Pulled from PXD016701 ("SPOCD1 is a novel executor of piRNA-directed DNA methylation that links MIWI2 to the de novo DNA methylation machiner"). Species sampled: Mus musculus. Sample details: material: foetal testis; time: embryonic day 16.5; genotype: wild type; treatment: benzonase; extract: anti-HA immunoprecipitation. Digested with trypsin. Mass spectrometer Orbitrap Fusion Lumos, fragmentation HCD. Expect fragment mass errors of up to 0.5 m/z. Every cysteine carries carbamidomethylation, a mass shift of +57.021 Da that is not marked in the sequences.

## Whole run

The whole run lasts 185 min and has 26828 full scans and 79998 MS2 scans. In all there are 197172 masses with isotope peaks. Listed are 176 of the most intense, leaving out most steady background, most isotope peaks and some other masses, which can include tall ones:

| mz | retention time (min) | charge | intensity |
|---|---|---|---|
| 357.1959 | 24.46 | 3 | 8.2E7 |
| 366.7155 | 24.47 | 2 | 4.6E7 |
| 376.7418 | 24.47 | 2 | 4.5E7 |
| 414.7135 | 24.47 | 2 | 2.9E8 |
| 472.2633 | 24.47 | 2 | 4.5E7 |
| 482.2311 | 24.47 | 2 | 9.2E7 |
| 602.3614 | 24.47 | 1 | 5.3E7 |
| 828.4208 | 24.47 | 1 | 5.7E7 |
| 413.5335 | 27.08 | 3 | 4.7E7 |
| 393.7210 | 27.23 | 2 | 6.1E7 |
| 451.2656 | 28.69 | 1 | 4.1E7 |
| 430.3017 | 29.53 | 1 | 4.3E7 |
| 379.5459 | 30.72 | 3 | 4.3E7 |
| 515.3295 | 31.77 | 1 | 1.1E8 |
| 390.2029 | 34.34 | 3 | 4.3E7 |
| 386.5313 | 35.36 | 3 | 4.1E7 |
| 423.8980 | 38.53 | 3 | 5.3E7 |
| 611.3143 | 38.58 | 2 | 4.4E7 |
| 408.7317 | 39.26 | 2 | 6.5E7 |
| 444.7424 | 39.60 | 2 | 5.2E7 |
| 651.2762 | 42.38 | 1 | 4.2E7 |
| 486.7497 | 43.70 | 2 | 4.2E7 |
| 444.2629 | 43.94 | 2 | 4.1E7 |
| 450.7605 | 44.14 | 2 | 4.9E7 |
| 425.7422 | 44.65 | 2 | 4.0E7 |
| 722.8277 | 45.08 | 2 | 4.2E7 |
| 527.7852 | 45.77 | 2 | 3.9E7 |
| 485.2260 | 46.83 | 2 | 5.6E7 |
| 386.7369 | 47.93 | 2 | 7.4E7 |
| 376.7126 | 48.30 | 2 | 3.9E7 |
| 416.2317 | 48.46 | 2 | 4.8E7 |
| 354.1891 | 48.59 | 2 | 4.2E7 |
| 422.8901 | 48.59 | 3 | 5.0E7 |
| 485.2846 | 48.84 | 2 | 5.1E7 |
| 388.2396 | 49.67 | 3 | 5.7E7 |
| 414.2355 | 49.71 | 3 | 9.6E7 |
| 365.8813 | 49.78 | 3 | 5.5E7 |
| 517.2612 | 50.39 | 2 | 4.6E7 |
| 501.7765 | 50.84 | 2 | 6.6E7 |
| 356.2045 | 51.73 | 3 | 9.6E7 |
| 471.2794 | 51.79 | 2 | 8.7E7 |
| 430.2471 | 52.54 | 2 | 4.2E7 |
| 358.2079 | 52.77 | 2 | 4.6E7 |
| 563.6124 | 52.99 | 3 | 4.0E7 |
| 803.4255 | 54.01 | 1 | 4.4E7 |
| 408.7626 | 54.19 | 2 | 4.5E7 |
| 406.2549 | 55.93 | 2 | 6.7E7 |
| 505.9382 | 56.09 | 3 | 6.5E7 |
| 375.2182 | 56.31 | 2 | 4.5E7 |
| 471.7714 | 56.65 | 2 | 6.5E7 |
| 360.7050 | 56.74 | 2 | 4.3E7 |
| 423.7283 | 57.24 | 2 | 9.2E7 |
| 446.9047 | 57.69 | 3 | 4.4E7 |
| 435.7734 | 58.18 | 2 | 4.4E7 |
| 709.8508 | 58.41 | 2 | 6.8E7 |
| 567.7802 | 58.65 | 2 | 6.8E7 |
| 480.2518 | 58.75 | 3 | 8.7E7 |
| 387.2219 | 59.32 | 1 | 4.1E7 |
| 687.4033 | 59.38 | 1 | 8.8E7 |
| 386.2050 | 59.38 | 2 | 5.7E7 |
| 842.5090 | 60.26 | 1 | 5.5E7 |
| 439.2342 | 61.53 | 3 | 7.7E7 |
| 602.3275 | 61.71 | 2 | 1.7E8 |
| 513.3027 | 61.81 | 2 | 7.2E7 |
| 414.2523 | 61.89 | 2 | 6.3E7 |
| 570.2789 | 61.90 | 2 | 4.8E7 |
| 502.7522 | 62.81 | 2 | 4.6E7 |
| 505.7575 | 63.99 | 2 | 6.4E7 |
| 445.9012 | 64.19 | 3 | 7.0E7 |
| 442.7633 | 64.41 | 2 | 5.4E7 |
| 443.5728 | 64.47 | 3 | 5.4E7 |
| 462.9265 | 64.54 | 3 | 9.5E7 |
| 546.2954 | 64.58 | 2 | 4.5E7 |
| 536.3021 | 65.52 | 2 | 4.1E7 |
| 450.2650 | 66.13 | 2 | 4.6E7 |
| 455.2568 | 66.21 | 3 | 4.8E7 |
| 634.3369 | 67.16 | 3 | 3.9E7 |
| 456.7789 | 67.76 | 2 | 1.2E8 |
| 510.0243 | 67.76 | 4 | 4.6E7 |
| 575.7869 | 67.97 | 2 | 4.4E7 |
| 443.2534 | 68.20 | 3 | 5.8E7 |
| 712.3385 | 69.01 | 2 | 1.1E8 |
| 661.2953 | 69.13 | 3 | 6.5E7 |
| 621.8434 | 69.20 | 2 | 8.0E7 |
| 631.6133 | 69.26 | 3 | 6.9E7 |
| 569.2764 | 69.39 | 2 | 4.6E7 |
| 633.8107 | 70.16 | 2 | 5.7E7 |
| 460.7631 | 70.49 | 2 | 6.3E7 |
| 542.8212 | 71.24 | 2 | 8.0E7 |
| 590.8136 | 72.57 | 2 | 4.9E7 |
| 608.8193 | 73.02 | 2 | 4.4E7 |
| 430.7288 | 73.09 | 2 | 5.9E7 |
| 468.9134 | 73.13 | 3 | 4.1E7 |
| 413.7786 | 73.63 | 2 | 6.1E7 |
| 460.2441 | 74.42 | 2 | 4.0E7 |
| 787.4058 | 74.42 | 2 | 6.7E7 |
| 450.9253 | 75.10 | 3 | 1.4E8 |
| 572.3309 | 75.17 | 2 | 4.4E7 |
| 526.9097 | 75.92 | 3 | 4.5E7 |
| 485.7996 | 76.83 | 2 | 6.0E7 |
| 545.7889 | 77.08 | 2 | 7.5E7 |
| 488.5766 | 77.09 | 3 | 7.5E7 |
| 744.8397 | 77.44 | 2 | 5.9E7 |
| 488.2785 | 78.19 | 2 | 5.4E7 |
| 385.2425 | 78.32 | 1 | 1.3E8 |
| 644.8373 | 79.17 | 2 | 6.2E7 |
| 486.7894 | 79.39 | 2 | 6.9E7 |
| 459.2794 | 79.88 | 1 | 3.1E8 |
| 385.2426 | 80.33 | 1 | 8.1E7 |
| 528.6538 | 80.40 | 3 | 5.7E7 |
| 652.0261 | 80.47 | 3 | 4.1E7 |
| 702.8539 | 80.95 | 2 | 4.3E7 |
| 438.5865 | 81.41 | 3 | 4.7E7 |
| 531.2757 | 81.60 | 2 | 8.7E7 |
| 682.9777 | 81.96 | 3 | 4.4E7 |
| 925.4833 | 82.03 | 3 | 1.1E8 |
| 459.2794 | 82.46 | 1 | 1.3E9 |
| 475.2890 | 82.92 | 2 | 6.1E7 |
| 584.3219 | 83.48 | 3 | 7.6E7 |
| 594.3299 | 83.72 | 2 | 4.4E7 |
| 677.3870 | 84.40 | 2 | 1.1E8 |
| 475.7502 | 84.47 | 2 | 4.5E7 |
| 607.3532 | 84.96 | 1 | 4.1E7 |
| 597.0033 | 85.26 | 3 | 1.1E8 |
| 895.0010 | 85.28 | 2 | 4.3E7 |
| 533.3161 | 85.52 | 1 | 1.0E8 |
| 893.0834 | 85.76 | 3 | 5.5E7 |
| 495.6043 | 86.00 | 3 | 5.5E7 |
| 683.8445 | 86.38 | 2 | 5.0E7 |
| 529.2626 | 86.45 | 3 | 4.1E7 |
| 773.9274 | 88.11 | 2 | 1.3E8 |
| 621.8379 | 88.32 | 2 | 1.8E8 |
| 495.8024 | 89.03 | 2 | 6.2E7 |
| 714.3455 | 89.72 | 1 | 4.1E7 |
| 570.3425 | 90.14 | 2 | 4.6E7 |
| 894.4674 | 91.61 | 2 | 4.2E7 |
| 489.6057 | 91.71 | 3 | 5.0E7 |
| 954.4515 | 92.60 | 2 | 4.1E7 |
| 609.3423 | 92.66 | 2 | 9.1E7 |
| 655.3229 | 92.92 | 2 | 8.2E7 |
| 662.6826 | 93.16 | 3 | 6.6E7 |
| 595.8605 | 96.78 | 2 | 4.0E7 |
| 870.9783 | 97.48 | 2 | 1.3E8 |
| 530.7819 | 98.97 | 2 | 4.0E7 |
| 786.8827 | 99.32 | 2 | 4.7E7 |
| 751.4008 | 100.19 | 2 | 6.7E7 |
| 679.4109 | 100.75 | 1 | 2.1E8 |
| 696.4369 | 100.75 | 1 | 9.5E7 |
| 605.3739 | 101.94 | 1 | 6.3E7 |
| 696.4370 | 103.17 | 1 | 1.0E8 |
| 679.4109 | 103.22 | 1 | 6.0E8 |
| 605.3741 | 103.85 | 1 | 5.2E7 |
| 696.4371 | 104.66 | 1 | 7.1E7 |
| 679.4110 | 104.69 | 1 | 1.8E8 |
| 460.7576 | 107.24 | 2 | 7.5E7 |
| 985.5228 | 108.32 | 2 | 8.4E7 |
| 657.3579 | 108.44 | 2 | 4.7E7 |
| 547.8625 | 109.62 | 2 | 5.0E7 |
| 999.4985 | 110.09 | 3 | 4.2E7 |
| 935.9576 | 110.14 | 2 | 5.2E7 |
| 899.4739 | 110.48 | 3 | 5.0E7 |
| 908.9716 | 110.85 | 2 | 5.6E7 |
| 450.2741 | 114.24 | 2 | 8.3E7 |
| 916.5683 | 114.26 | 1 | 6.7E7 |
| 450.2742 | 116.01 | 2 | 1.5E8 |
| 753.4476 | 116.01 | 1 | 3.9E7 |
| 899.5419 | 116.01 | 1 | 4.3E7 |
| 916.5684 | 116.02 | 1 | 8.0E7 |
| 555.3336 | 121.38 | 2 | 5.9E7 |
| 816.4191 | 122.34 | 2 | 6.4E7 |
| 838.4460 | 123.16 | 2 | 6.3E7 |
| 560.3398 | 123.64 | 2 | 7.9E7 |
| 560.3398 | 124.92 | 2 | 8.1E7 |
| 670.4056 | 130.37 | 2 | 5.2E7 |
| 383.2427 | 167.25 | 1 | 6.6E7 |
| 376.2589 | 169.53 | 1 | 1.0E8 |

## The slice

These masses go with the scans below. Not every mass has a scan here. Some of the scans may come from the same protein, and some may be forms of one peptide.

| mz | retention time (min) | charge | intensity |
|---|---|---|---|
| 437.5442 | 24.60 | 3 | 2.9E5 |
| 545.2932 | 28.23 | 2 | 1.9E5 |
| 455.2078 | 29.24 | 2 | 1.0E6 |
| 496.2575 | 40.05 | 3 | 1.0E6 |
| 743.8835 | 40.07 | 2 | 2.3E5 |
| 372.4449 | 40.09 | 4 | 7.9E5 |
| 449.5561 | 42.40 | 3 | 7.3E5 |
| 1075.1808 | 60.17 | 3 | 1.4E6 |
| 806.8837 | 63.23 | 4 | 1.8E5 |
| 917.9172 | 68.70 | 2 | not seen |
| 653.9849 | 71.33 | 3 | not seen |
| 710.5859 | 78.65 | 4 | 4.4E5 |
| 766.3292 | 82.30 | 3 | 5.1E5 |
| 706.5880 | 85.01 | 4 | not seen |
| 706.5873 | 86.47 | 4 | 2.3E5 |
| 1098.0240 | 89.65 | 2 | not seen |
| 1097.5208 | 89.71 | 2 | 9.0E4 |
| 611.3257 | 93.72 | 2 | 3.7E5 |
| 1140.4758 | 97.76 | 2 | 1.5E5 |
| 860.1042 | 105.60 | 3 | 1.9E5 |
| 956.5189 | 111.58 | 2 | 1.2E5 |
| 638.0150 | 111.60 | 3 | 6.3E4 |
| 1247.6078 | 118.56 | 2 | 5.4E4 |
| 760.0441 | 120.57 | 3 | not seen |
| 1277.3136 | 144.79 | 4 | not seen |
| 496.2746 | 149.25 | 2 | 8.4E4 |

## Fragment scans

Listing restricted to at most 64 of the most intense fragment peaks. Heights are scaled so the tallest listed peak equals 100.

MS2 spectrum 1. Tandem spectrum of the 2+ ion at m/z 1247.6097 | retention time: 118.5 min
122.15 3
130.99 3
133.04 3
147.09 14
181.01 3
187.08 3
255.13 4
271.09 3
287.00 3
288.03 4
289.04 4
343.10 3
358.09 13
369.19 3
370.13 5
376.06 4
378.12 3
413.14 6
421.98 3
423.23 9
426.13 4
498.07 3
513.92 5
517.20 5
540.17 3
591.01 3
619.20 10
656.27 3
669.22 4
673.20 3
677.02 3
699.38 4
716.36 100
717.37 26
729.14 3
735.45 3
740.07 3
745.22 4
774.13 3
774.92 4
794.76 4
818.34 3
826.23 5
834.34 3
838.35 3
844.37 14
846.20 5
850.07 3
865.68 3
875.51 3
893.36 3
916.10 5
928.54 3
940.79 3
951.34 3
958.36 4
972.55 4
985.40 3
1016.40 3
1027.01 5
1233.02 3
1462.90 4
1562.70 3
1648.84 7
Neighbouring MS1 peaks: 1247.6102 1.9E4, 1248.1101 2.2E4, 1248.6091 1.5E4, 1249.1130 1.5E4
Fragment ions:
  423.23 y(3) +TFR
  619.20 y(5) +PV
  716.36 y(6) +P
  844.37 y(7) +Q
  1648.84 y(14)
  846.20 b(7)
  699.38 y(6)-NH3
  343.10 b(3)-H2O
  818.34 a(7)
  717.37 y(6) isotope
ID: LSCQPM[Oxidation]LSVDDFQLQPPVTFR
Reliability: probable
Protein: Nucleoplasmin-3 (Npm3, Q9CPP0)

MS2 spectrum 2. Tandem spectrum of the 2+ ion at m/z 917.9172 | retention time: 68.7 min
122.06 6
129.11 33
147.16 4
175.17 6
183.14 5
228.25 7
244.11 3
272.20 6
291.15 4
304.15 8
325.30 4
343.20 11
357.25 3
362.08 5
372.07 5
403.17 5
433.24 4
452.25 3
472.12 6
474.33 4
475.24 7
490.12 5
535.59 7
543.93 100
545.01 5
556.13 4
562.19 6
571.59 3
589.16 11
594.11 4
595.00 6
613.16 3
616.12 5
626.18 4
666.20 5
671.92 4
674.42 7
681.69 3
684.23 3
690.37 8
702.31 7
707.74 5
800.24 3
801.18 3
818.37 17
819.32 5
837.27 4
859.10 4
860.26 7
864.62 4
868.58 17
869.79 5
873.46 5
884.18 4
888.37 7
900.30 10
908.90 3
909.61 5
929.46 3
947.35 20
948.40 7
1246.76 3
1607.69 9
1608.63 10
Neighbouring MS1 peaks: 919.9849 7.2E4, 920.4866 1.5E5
Fragment ions:
  175.17 y(1) +R
  304.15 y(2) +E
  433.24 y(3) +E
  562.19 y(4) +E
  690.37 y(5) +Q
  818.37 y(6) +Q
  947.35 y(7) +E
  1246.76 y(9) +LW
  1607.69 y(12) +DMD
  868.58 y(13)++ +K
  228.25 b(2) +VK
  343.20 b(3) +D
  589.16 b(5) +MD
  702.31 b(6) +L
  888.37 b(7) +W
  929.46 y(7)-H2O
  325.30 b(3)-H2O
  684.23 b(6)-H2O
  674.42 a(6)
  908.90 prec-H2O++
  819.32 y(6) isotope
  948.40 y(7) isotope
  1608.63 y(12) isotope
ID: VKDMDLWEQQEEER
Reliability: confident
Protein: Eukaryotic translation initiation factor 3 subunit A (Eif3a, P23116)

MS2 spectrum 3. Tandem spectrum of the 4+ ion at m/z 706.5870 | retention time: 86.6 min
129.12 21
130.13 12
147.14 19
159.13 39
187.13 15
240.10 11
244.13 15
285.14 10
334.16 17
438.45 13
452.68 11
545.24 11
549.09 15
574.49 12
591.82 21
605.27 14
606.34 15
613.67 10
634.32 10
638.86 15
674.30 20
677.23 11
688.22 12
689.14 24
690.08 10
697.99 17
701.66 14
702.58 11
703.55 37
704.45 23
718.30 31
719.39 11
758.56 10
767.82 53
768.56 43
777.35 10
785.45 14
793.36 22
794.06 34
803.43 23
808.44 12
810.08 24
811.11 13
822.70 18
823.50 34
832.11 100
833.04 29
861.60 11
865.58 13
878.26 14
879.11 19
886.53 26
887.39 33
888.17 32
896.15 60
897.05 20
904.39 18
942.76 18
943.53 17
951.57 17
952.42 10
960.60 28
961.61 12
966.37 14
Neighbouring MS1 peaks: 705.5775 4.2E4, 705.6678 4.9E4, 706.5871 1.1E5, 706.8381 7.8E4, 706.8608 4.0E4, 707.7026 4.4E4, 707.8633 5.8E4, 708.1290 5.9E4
Fragment ions:
  545.24 y(4)
  777.35 y(6) +TM
  574.49 y(9)++ +RIT
  703.55 y(11)++ +EE
  767.82 y(12)++ +E
  832.11 y(13)++ +Q
  896.15 y(14)++ +Q
  960.60 y(15)++ +E
  605.27 b(5)
  718.30 b(6) +L
  904.39 b(7) +W
  452.68 b(7)++
  159.13 immonium W
  719.39 b(6) isotope
ID: VKDM[Oxidation]DLWEQQEEERITTMQLER
Reliability: confident
Protein: Eukaryotic translation initiation factor 3 subunit A (Eif3a, P23116)

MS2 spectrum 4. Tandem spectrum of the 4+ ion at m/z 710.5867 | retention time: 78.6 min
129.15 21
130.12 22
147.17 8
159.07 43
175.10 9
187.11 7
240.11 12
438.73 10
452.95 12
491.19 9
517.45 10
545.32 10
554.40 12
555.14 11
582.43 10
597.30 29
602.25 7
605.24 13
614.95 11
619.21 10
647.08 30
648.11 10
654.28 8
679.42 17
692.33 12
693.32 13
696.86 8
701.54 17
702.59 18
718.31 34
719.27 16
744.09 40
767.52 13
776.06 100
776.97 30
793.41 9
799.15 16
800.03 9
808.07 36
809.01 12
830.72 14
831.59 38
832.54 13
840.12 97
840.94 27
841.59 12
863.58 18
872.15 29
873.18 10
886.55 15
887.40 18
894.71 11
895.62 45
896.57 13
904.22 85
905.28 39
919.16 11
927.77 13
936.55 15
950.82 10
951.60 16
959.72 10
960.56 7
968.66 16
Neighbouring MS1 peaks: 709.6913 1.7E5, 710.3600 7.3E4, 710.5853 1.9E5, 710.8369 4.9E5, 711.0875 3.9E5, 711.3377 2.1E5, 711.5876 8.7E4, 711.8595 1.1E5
Compared with scan 3, the neutral mass is about 16.00 Da heavier. Shared peaks include scan 3's b(5), b(6), b(7)++ and y(4). Shifted by that mass, divided by the ion's charge: that scan's y(6) to 793.41, y(9)++ to 582.43, y(12)++ to 776.06, y(13)++ to 840.12, y(14)++ to 904.22.
Fragment ions:
  175.10 y(1) +R
  545.32 y(4) +QLE
  692.33 y(5) +M[Oxidation]
  793.41 y(6) +T
  582.43 y(9)++ +RIT
  647.08 y(10)++ +E
  776.06 y(12)++ +EE
  840.12 y(13)++ +Q
  904.22 y(14)++ +Q
  968.66 y(15)++ +E
  605.24 b(5)
  718.31 b(6) +L
  452.95 b(7)++ +W
  517.45 b(8)++ +E
  887.40 b(7)-NH3
  159.07 immonium W
  719.27 b(6) isotope
ID: VKDM[Oxidation]DLWEQQEEERITTM[Oxidation]QLER
Reliability: confident
Protein: Eukaryotic translation initiation factor 3 subunit A (Eif3a, P23116)

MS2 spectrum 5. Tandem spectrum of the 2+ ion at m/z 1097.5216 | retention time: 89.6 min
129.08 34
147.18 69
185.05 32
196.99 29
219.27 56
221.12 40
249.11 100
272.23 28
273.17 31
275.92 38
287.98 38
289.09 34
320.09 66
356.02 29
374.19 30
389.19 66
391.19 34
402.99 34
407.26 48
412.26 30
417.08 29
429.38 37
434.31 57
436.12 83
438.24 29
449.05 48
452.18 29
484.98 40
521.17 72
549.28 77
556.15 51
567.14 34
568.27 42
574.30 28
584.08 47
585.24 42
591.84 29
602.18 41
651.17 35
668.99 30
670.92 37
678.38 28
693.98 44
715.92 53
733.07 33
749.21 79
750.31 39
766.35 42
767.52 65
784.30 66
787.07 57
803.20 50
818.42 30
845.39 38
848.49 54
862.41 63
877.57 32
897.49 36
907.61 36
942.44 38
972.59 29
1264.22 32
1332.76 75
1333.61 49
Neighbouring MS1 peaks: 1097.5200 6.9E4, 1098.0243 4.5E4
Fragment ions:
  147.18 y(1) +K
  436.12 y(3) +CE
  549.28 y(4) +I
  749.21 y(6) +SL
  848.49 y(7) +V
  1332.76 y(12)
  249.11 b(2) +M[Oxidation]T
  320.09 b(3) +A
  434.31 b(4) +N
  521.17 b(5) +S
  862.41 b(8) +VLE
  129.08 y(1)-H2O
  417.08 b(4)-NH3
  602.18 b(6)-H2O
  845.39 b(8)-NH3
  942.44 b(9)-NH3
  221.12 a(2)
  750.31 y(6) isotope
  1333.61 y(12) isotope
ID: M[Oxidation]TANSVLEPGNSEVSLICEK
Reliability: confident
Protein: RNA-binding protein Ro60 (RO60, O08848)

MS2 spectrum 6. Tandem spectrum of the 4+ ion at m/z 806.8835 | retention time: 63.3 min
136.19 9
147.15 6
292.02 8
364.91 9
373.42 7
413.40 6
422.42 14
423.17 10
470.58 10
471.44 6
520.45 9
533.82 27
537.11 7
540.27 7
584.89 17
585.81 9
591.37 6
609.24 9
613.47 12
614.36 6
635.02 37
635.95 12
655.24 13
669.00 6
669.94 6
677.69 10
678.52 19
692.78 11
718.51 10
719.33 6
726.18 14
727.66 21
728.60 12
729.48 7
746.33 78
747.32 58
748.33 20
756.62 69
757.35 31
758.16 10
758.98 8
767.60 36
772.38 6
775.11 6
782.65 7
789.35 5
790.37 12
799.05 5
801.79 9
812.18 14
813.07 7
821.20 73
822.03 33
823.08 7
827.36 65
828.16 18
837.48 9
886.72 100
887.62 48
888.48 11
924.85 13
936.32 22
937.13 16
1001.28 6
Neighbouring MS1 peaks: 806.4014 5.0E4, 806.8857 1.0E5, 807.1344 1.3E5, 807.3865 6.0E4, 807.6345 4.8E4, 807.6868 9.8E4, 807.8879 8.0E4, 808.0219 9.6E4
Fragment ions:
  635.02 y(12)++
  756.62 y(15)++ +GAD
  821.20 y(16)++ +E
  886.72 y(17)++ +M
  591.37 y(17)+++
  936.32 y(18)++ +V
  584.89 b(10)++
  613.47 b(11)++ +G
  727.66 b(13)++ +EV
  136.19 immonium Y
ID: RPQYSN[Deamidated]PPVQGEVMEGADNQGAGEQGRPVR
Reliability: possible
Runners-up: RPQYSNPPVQ[Deamidated]GEVMEGADNQGAGEQGRPVR, unlikely; RPQYSNPPVQGEVMEGADN[Deamidated]QGAGEQGRPVR, unlikely
The peaks do not settle the modification site.
Protein: Y-box-binding protein 1 (Ybx1, P62960), if the peptide is right

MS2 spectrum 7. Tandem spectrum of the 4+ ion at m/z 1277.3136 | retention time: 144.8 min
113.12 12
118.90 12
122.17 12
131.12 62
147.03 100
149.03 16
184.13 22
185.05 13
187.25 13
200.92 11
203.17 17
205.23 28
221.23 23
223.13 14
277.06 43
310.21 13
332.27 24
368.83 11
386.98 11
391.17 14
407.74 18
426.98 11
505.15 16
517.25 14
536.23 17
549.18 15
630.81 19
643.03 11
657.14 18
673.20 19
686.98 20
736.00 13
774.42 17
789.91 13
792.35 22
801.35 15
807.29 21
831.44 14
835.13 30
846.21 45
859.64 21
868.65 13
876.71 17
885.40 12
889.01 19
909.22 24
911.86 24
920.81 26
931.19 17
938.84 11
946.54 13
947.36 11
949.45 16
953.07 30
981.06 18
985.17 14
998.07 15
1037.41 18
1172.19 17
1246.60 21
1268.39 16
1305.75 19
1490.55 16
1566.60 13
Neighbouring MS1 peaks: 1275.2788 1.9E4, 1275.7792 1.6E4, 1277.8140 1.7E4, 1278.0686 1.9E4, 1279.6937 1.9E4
Fragment ions: none made
ID: no confident match

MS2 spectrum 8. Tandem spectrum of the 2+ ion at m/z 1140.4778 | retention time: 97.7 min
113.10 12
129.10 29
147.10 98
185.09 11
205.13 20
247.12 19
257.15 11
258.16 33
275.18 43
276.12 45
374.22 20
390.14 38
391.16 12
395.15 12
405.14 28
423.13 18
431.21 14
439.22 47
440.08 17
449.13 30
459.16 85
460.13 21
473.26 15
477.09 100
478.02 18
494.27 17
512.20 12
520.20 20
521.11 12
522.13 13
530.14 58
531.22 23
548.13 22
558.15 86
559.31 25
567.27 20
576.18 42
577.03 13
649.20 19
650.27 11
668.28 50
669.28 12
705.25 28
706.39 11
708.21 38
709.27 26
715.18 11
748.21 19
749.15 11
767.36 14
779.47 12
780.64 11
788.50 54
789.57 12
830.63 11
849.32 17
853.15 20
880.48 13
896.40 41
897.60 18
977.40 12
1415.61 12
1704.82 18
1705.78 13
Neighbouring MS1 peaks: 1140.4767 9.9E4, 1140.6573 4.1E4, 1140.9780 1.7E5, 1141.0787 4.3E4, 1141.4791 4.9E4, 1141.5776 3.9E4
Fragment ions:
  147.10 y(1) +K
  276.12 y(2) +E
  439.22 y(3) +Y
  567.27 y(4) +K
  668.28 y(5) +T
  767.36 y(6) +V
  896.40 y(7) +E
  1415.61 y(11)
  708.21 y(11)++
  788.50 y(12)++ +C
  1704.82 y(13) +E
  853.15 y(13)++
  275.18 b(2) +[Gln->pyro-Glu]-QY
  390.14 b(3) +D
  477.09 b(4) +S
  576.18 b(5) +V
  705.25 b(6) +E
  129.10 y(1)-H2O
  779.47 y(12)-H2O++
  257.15 b(2)-H2O
  459.16 b(4)-H2O
  558.15 b(5)-H2O
  247.12 a(2)
  449.13 a(4)
  548.13 a(5)
  258.16 y(2)-H2O or b(2)-NH3
  391.16 b(3) isotope
  440.08 y(3) isotope
  478.02 b(4) isotope
  559.31 b(5)-H2O isotope
  577.03 b(5) isotope
  669.28 y(5) isotope
  706.39 b(6) isotope
  897.60 y(7) isotope
  1705.78 y(13) isotope
ID: [Gln->pyro-Glu]-QYDSVECPFCDEVTKYEK
Reliability: confident
Protein: Cyclin-dependent kinase 9 (Cdk9, Q99J95)

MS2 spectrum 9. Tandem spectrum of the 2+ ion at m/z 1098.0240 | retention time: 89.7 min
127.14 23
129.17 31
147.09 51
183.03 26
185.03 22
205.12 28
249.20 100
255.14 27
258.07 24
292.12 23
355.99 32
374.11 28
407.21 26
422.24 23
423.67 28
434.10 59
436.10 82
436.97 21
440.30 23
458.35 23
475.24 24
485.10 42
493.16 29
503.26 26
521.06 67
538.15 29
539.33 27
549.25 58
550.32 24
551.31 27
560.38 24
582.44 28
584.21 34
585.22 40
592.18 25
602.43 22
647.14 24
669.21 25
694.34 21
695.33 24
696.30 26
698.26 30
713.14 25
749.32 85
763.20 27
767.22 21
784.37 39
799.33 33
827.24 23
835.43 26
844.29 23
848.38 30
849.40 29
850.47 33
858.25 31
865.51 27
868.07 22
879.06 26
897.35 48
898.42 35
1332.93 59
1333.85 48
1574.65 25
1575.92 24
Fragment ions:
  147.09 y(1) +K
  436.10 y(3) +CE
  549.25 y(4) +I
  749.32 y(6) +SL
  848.38 y(7) +V
  1574.65 y(14)
  249.20 b(2) +M[Oxidation]T
  434.10 b(4) +AN
  521.06 b(5) +S
  258.07 y(2)-H2O
  503.26 b(5)-H2O
  844.29 b(8)-H2O
  292.12 a(3)
  493.16 a(5)
  592.18 a(6)
  436.97 y(3) isotope
  550.32 y(4) isotope
ID: M[Oxidation]TANSVLEPGNSEVSLICEK isolated at M+1
Reliability: confident
Protein: RNA-binding protein Ro60 (RO60, O08848)

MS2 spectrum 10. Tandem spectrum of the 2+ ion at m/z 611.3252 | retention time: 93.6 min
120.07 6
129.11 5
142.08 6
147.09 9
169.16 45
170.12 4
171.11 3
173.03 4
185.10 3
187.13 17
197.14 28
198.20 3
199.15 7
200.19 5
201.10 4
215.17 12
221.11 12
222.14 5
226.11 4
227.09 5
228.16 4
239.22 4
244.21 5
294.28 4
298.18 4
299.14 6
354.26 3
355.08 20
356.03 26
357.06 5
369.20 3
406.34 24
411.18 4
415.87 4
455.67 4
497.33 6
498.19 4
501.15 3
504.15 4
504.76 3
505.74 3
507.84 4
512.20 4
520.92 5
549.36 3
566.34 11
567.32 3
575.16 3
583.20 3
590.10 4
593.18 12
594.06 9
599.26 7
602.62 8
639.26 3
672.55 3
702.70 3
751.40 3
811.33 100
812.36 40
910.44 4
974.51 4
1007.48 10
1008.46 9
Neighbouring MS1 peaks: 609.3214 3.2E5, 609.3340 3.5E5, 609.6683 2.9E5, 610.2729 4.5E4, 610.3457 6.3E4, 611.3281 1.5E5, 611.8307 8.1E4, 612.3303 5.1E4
Fragment ions:
  147.09 y(1) +K
  512.20 y(4) +FFA
  599.26 y(5) +S
  811.33 y(7) +PD
  406.34 y(7)++
  910.44 y(8) +V
  455.67 y(8)++
  1007.48 y(9) +P
  215.17 b(2) +LT
  411.18 b(4) +PV
  129.11 y(1)-H2O
  197.14 b(2)-H2O
  294.28 b(3)-H2O
  187.13 a(2)
  120.07 immonium F
  812.36 y(7) isotope
  1008.46 y(9) isotope
ID: LTPVPDSFFAK
Reliability: likely
Protein: Pre-mRNA-processing factor 6 (Prpf6, Q91YR7), if the peptide is right

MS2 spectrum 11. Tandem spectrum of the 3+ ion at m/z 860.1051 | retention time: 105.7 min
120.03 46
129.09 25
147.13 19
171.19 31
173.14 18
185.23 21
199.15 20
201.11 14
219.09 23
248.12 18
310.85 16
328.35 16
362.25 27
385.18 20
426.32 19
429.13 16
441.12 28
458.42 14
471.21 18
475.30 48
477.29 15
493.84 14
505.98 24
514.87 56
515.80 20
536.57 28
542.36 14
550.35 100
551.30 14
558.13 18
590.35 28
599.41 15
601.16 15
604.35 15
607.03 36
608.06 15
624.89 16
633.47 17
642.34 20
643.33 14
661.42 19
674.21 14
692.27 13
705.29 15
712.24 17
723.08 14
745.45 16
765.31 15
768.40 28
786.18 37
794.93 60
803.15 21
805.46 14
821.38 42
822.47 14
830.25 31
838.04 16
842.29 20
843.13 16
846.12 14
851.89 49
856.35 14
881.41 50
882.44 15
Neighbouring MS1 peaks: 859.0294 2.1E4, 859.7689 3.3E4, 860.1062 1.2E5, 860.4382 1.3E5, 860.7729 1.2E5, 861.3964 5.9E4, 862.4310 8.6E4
Fragment ions:
  147.13 y(1) +K
  248.12 y(2) +T
  362.25 y(3) +N
  475.30 y(4) +I
  590.35 y(5) +D
  661.42 y(6) +A
  821.38 y(7) +C
  173.14 b(2) +TA
  328.35 b(6)++
  768.40 b(7) +L
  881.41 b(8) +L
  514.87 b(9)++ +F
  550.35 b(10)++ +A
  607.03 b(11)++ +L
  642.34 b(12)++ +A
  129.09 y(1)-H2O
  120.03 immonium F
  822.47 y(7) isotope
  882.44 b(8) isotope
ID: TAKQEPLLFALAVCSQCADINTK
Reliability: confident
Protein: RNA-binding protein Ro60 (RO60, O08848)

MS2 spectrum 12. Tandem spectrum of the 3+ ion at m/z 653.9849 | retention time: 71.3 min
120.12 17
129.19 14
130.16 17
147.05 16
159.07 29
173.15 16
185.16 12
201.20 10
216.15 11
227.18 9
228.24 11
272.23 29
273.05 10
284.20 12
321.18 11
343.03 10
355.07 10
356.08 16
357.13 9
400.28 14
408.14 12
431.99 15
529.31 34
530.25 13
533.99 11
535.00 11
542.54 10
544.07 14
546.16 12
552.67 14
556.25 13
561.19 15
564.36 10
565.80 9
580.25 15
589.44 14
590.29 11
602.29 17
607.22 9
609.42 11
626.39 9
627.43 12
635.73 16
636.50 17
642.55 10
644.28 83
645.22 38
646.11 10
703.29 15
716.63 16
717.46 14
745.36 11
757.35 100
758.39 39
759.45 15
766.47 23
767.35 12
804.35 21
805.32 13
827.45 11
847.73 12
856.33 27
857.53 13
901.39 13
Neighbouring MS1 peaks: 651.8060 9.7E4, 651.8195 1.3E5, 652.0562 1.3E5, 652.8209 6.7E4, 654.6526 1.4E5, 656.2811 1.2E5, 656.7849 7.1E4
Fragment ions:
  272.23 y(2) +PR
  400.28 y(3) +Q
  529.31 y(4) +E
  644.28 y(5) +D
  757.35 y(6) +L
  856.33 y(7) +V
  901.39 y(15)++
  703.29 b(7)
  804.35 b(8) +T
  552.67 b(10)++ +WN
  602.29 b(11)++ +V
  530.25 y(4) isotope
  645.22 y(5) isotope
  758.39 y(6) isotope
  805.32 b(8) isotope
ID: ASSEKEATWNVLDEQPR
Reliability: confident
Protein: Centrosomal protein of 131 kDa (Cep131, Q62036)

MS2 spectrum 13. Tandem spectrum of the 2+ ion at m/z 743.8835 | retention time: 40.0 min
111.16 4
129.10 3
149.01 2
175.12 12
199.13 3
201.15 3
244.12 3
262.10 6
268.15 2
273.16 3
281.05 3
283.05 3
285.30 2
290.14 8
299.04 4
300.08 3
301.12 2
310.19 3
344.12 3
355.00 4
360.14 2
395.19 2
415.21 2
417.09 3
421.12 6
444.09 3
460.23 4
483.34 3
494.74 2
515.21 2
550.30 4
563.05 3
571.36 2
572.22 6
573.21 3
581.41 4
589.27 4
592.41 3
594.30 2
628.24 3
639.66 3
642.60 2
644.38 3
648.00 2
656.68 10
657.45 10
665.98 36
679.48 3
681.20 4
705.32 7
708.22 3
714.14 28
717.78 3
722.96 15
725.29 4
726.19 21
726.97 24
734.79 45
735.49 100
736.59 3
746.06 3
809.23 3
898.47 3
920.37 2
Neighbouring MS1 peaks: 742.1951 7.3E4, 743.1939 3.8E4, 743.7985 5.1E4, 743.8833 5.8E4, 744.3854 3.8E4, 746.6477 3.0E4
Fragment ions:
  175.12 y(1) +R
  460.23 y(3) +RE
  589.27 y(4) +E
  285.30 b(2) +QR
  898.47 b(7)
  571.36 y(4)-H2O
  572.22 y(4)-NH3
  268.15 b(2)-NH3
  656.68 b(10)++ or b(5)
  734.79 prec-H2O++
  573.21 y(4)-NH3 isotope
ID: QRELEIEERER
Reliability: confident
Protein: Eukaryotic translation initiation factor 3 subunit A (Eif3a, P23116)

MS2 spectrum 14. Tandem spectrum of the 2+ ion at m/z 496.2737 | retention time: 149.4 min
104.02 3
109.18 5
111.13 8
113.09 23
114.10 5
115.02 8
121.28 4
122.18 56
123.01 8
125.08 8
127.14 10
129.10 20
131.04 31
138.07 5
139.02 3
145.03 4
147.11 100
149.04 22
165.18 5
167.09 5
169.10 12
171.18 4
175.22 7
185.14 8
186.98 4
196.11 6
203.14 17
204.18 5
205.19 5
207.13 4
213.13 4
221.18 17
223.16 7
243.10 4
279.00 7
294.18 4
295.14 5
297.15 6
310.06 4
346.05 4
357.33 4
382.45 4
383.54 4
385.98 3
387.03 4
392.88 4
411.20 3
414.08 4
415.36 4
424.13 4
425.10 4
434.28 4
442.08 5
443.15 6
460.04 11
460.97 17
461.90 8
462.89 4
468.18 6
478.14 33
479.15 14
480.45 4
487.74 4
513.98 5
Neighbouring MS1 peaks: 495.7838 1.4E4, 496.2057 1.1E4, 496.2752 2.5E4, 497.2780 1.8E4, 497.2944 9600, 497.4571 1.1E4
Fragment ions: none made
ID: not identified

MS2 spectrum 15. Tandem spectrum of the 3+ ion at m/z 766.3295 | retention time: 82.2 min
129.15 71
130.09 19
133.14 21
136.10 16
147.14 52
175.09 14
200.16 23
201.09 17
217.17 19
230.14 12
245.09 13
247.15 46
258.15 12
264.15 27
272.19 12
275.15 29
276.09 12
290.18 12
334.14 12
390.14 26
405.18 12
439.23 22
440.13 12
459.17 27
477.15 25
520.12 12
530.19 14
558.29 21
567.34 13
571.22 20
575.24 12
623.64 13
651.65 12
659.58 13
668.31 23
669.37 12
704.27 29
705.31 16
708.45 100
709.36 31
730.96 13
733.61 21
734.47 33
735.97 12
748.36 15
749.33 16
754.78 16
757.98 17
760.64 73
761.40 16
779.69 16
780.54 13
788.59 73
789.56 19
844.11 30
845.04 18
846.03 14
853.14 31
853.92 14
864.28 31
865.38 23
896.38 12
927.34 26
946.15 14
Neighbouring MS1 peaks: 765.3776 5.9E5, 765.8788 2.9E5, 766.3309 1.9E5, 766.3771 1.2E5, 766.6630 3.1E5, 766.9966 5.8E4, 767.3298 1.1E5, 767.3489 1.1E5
Compared with scan 8, the neutral mass is about 17.03 Da heavier. Shared peaks include scan 8's y(1), y(3), y(4), y(5), y(7), y(11)++, y(12)++ and y(13)++.
Fragment ions:
  147.14 y(1) +K
  439.23 y(3) +YE
  567.34 y(4) +K
  668.31 y(5) +T
  896.38 y(7) +EV
  708.45 y(11)++
  788.59 y(12)++ +C
  853.14 y(13)++ +E
  946.15 y(15)++ +SV
  129.15 y(1)-H2O
  258.15 y(2)-H2O
  390.14 b(3)-NH3
  477.15 b(4)-NH3
  575.24 b(5)-H2O
  704.27 b(6)-H2O
  864.28 b(7)-H2O
  264.15 a(2)
  760.64 prec-H2O+++
  136.10 immonium Y
  669.37 y(5) isotope
  705.31 b(6)-H2O isotope
ID: QYDSVECPFCDEVTKYEK
Reliability: confident
Protein: Cyclin-dependent kinase 9 (Cdk9, Q99J95)

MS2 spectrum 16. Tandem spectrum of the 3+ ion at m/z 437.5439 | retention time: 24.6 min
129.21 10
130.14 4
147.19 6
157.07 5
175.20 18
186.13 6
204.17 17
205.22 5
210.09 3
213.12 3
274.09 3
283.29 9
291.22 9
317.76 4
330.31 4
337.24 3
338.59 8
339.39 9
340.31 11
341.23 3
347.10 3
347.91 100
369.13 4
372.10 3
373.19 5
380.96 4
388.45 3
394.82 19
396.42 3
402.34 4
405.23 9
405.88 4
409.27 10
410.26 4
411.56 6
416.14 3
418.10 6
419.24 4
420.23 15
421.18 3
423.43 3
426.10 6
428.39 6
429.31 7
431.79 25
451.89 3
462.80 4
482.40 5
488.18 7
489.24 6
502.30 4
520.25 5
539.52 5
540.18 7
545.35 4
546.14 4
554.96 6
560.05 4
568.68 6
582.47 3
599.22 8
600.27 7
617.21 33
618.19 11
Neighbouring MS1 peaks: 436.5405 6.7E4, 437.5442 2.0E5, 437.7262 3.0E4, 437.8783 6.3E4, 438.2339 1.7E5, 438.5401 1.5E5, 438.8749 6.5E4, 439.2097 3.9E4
Fragment ions:
  175.20 y(1) +R
  409.27 y(3) +PH
  283.29 y(4)++ +R
  347.91 y(5)++ +E
  405.23 y(6)++ +D
  394.82 y(9)+++ +TRD
  502.30 b(4)
  617.21 b(5) +D
  431.79 prec-H2O+++
  618.19 b(5) isotope
ID: ETRDDERPHR
Reliability: confident
Protein: Eukaryotic translation initiation factor 3 subunit A (Eif3a, P23116)

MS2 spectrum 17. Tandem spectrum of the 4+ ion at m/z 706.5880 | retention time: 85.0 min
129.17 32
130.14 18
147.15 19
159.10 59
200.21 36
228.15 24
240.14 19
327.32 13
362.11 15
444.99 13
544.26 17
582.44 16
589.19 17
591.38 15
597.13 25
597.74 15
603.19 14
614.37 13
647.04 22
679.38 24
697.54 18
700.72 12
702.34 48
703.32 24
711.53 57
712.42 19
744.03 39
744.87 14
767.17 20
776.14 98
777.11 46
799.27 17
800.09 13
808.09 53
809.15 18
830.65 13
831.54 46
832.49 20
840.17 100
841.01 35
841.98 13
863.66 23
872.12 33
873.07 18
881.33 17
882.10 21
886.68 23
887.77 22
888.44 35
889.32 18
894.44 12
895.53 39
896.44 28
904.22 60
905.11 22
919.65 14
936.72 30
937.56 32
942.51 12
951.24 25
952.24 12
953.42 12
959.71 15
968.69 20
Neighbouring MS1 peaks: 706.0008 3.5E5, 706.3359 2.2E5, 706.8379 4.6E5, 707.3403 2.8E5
Relative to scan 4, this peptide measures about 15.99 Da lighter. The peaks in common include scan 4's y(9)++, y(10)++, y(12)++, y(13)++, y(14)++ and y(15)++. Moved by the same mass, divided by the ion's charge: scan 4's b(5) to 589.19, b(7)++ to 444.99.
Fragment ions:
  894.44 y(7)
  582.44 y(9)++ +RI
  647.04 y(10)++ +E
  711.53 y(11)++ +E
  776.14 y(12)++ +E
  840.17 y(13)++ +Q
  904.22 y(14)++ +Q
  603.19 y(14)+++
  968.69 y(15)++ +E
  228.15 b(2) +VK
  589.19 b(5) +DMD
  888.44 b(7) +LW
  444.99 b(7)++
  200.21 a(2)
  159.10 immonium W
  889.32 b(7) isotope
ID: VKDMDLWEQQEEERITTM[Oxidation]QLER
Reliability: confident
Protein: Eukaryotic translation initiation factor 3 subunit A (Eif3a, P23116)

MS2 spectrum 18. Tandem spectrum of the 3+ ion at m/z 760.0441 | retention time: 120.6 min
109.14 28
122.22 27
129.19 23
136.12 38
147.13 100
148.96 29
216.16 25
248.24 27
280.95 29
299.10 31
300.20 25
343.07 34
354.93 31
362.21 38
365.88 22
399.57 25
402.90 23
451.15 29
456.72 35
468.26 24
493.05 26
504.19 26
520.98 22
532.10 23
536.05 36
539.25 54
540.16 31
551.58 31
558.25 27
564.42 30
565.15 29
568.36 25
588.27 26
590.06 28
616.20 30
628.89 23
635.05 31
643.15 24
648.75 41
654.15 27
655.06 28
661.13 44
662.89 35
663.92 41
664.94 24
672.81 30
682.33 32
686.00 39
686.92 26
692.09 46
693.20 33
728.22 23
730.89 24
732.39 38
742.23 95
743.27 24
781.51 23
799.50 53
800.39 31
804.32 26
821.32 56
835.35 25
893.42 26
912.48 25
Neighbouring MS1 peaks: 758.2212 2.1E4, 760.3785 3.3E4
Compared with scan 11, this peptide measures about 300.18 Da lighter. Shared peaks include that scan's y(1), y(2), y(3), y(6) and y(7). Moved by the same mass: scan 11's b(7) to 468.26 (b(4) here).
Fragment ions:
  147.13 y(1) +K
  248.24 y(2) +T
  362.21 y(3) +N
  661.13 y(6) +ADI
  821.32 y(7) +C
  648.75 y(11)++
  468.26 b(4)
  728.22 b(6) +LF
  799.50 b(7) +A
  912.48 b(8) +L
  804.32 y(7)-NH3
  451.15 b(4)-NH3
  893.42 b(16)-H2O++
  800.39 b(7) isotope
ID: QEPLLFALAVCSQCADINTK
Reliability: confident
Protein: RNA-binding protein Ro60 (RO60, O08848)

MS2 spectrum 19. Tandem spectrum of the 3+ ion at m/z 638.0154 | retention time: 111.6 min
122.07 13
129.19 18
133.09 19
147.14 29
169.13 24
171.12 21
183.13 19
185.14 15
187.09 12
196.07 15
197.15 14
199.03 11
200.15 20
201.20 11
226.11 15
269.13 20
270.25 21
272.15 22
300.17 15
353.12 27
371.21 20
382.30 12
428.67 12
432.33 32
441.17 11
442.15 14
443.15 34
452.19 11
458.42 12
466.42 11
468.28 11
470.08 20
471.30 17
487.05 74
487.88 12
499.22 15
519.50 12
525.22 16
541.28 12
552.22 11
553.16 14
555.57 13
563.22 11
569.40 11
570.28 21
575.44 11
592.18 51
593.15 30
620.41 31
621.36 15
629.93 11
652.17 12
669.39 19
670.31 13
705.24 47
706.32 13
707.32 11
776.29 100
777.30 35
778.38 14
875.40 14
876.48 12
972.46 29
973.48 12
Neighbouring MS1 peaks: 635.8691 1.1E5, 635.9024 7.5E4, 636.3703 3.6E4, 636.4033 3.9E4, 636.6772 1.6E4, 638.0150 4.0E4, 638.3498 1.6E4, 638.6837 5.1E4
Fragment ions:
  432.33 y(4)
  592.18 y(5) +C
  705.24 y(6) +L
  776.29 y(7) +A
  875.40 y(8) +V
  972.46 y(9) +P
  487.05 y(9)++
  200.15 b(2) +AQ
  499.22 b(5) +SLV
  570.28 b(6) +A
  669.39 b(7) +V
  519.50 b(11)++
  269.13 b(3)-H2O
  552.22 b(6)-H2O
  706.32 y(6) isotope
  777.30 y(7) isotope
  973.48 y(9) isotope
ID: AQSLVAVVGDPVALCSIGR
Reliability: confident
Protein: Probable helicase with zinc finger domain (Helz, Q6DFV5)

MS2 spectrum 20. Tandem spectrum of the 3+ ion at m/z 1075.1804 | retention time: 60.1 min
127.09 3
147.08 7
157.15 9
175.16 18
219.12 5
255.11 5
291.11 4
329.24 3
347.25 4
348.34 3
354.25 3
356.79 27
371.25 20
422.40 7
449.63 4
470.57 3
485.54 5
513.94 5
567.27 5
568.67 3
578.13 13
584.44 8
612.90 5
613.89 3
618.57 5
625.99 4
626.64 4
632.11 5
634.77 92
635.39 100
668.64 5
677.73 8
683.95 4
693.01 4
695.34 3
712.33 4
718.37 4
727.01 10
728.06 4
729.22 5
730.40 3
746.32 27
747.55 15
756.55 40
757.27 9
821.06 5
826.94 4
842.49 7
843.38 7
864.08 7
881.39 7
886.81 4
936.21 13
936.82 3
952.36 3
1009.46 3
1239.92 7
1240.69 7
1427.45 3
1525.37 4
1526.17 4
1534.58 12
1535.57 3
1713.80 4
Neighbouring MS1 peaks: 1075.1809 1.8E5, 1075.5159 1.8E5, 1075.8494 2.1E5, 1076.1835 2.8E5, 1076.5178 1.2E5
Fragment ions:
  175.16 y(1) +R
  371.25 y(3) +PV
  712.33 y(6) +QGR
  356.79 y(6)++
  513.94 y(10)++
  578.13 y(11)++ +Q
  634.77 y(12)++ +N
  756.55 y(15)++ +GAD
  936.21 y(18)++ +VME
  1534.58 y(29)++
  746.32 b(6)
  422.40 b(7)++ +P
  612.90 b(11)++
  677.73 b(12)++ +E
  727.01 b(13)++ +V
  1427.45 b(27)++
  157.15 y(1)-H2O
  567.27 y(5)-NH3
  695.34 y(6)-NH3
  881.39 y(8)-NH3
  1009.46 y(10)-NH3
  584.44 y(5) or b(10)++
ID: RPQYSNPPVQGEVMEGADNQGAGEQGRPVR
Reliability: confident
Protein: Y-box-binding protein 1 (Ybx1, P62960)

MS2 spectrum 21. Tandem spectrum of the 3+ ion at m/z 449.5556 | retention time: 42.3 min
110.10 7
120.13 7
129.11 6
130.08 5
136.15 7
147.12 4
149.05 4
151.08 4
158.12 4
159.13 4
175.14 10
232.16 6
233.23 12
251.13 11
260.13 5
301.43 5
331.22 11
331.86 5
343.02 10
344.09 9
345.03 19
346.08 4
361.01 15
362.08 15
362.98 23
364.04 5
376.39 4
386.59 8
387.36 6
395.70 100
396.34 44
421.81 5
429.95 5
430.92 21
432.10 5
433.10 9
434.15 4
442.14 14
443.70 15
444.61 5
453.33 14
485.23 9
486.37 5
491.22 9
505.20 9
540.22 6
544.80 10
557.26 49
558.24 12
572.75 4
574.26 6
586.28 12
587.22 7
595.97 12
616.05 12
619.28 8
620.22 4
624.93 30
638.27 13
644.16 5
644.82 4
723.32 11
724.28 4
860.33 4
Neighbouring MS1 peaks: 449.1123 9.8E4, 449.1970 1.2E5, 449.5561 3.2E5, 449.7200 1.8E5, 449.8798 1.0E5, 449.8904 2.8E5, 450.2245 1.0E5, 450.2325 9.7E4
Fragment ions:
  175.14 y(1) +R
  361.01 y(2) +W
  505.20 y(4) +GS
  331.22 y(5)++ +R
  395.70 y(6)++ +E
  453.33 y(7)++ +D
  595.97 y(10)++ +GLD
  442.14 b(4)
  557.26 b(5) +D
  421.81 b(7)++ +ER
  129.11 a(1)
  443.70 prec-H2O+++
  159.13 immonium W
  558.24 b(5) isotope
ID: RGLDDERGSWR
Reliability: confident
Protein: Eukaryotic translation initiation factor 3 subunit A (Eif3a, P23116)

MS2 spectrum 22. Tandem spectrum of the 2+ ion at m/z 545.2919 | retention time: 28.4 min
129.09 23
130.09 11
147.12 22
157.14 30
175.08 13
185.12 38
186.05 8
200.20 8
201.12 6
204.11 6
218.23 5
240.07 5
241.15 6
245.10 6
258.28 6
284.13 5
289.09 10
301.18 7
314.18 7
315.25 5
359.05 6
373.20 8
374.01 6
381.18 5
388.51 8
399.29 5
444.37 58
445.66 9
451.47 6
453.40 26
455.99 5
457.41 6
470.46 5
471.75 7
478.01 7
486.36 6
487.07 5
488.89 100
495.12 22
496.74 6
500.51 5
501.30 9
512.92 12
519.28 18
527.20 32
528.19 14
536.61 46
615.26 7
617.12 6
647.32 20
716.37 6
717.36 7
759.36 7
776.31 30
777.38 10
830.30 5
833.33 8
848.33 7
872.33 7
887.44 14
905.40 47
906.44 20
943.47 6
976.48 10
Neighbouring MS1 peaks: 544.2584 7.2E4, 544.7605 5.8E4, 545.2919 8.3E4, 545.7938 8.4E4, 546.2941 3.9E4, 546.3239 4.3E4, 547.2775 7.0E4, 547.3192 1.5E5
Fragment ions:
  147.12 y(1) +K
  218.23 y(2) +A
  289.09 y(3) +A
  519.28 y(5) +TE
  647.32 y(6) +K
  776.31 y(7) +E
  905.40 y(8) +E
  453.40 y(8)++
  976.48 y(9) +A
  488.89 y(9)++
  185.12 b(2) +LA
  314.18 b(3) +E
  872.33 b(8)
  943.47 b(9) +A
  129.09 y(1)-H2O
  200.20 y(2)-H2O
  501.30 y(5)-H2O
  759.36 y(7)-NH3
  887.44 y(8)-H2O
  444.37 y(8)-H2O++
  157.14 a(2)
  536.61 prec-H2O++
  777.38 y(7) isotope
  906.44 y(8) isotope
ID: LAEEKTEAAK
Reliability: confident
Protein: Eukaryotic translation initiation factor 3 subunit A (Eif3a, P23116)

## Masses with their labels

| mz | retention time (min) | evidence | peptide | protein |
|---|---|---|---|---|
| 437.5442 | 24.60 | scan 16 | ETRDDERPHR | Eif3a |
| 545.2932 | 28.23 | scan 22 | LAEEKTEAAK | Eif3a |
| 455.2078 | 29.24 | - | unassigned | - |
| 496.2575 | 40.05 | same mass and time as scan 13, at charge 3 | QRELEIEERER | Eif3a |
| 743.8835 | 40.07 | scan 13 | QRELEIEERER | Eif3a |
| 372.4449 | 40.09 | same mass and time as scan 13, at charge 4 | QRELEIEERER | Eif3a |
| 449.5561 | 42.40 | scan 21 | RGLDDERGSWR | Eif3a |
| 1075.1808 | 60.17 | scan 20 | RPQYSNPPVQGEVMEGADNQGAGEQGRPVR | Ybx1 |
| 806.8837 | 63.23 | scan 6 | RPQYSN[Deamidated]PPVQGEVMEGADNQGAGEQGRPVR (only a guess) | Ybx1, if the peptide is right |
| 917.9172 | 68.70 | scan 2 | VKDMDLWEQQEEER | Eif3a |
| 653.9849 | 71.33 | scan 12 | ASSEKEATWNVLDEQPR | Cep131 |
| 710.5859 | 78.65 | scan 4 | VKDM[Oxidation]DLWEQQEEERITTM[Oxidation]QLER | Eif3a |
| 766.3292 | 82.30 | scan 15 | QYDSVECPFCDEVTKYEK | Cdk9 |
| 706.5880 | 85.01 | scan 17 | VKDMDLWEQQEEERITTM[Oxidation]QLER | Eif3a |
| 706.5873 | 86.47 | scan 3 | VKDM[Oxidation]DLWEQQEEERITTMQLER | Eif3a |
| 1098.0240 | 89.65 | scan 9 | M[Oxidation]TANSVLEPGNSEVSLICEK isolated at M+1 | RO60 |
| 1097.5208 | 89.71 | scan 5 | M[Oxidation]TANSVLEPGNSEVSLICEK | RO60 |
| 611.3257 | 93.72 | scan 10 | LTPVPDSFFAK (uncertain) | Prpf6, if the peptide is right |
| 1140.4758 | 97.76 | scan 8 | [Gln->pyro-Glu]-QYDSVECPFCDEVTKYEK | Cdk9 |
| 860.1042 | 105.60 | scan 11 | TAKQEPLLFALAVCSQCADINTK | RO60 |
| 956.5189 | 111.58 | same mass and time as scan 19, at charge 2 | AQSLVAVVGDPVALCSIGR | Helz |
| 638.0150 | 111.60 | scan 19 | AQSLVAVVGDPVALCSIGR | Helz |
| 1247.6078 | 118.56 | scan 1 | LSCQPM[Oxidation]LSVDDFQLQPPVTFR | Npm3 |
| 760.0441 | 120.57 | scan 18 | QEPLLFALAVCSQCADINTK | RO60 |
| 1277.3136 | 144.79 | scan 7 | unassigned | - |
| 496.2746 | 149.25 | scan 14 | unassigned | - |

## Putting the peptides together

- Scans 2, 3, 4, 13, 16, 17, 21 and 22: 6 peptides of Eukaryotic translation initiation factor 3 subunit A (Eif3a, P23116). These scans cover residues 96-105, 719-740, 860-870, 921-930 and 1020-1030 of its 1344 residues.
- Scans 5, 9, 11 and 18: 3 peptides of RNA-binding protein Ro60 (RO60, O08848). These scans cover residues 86-108 and 288-307 of its 538 residues.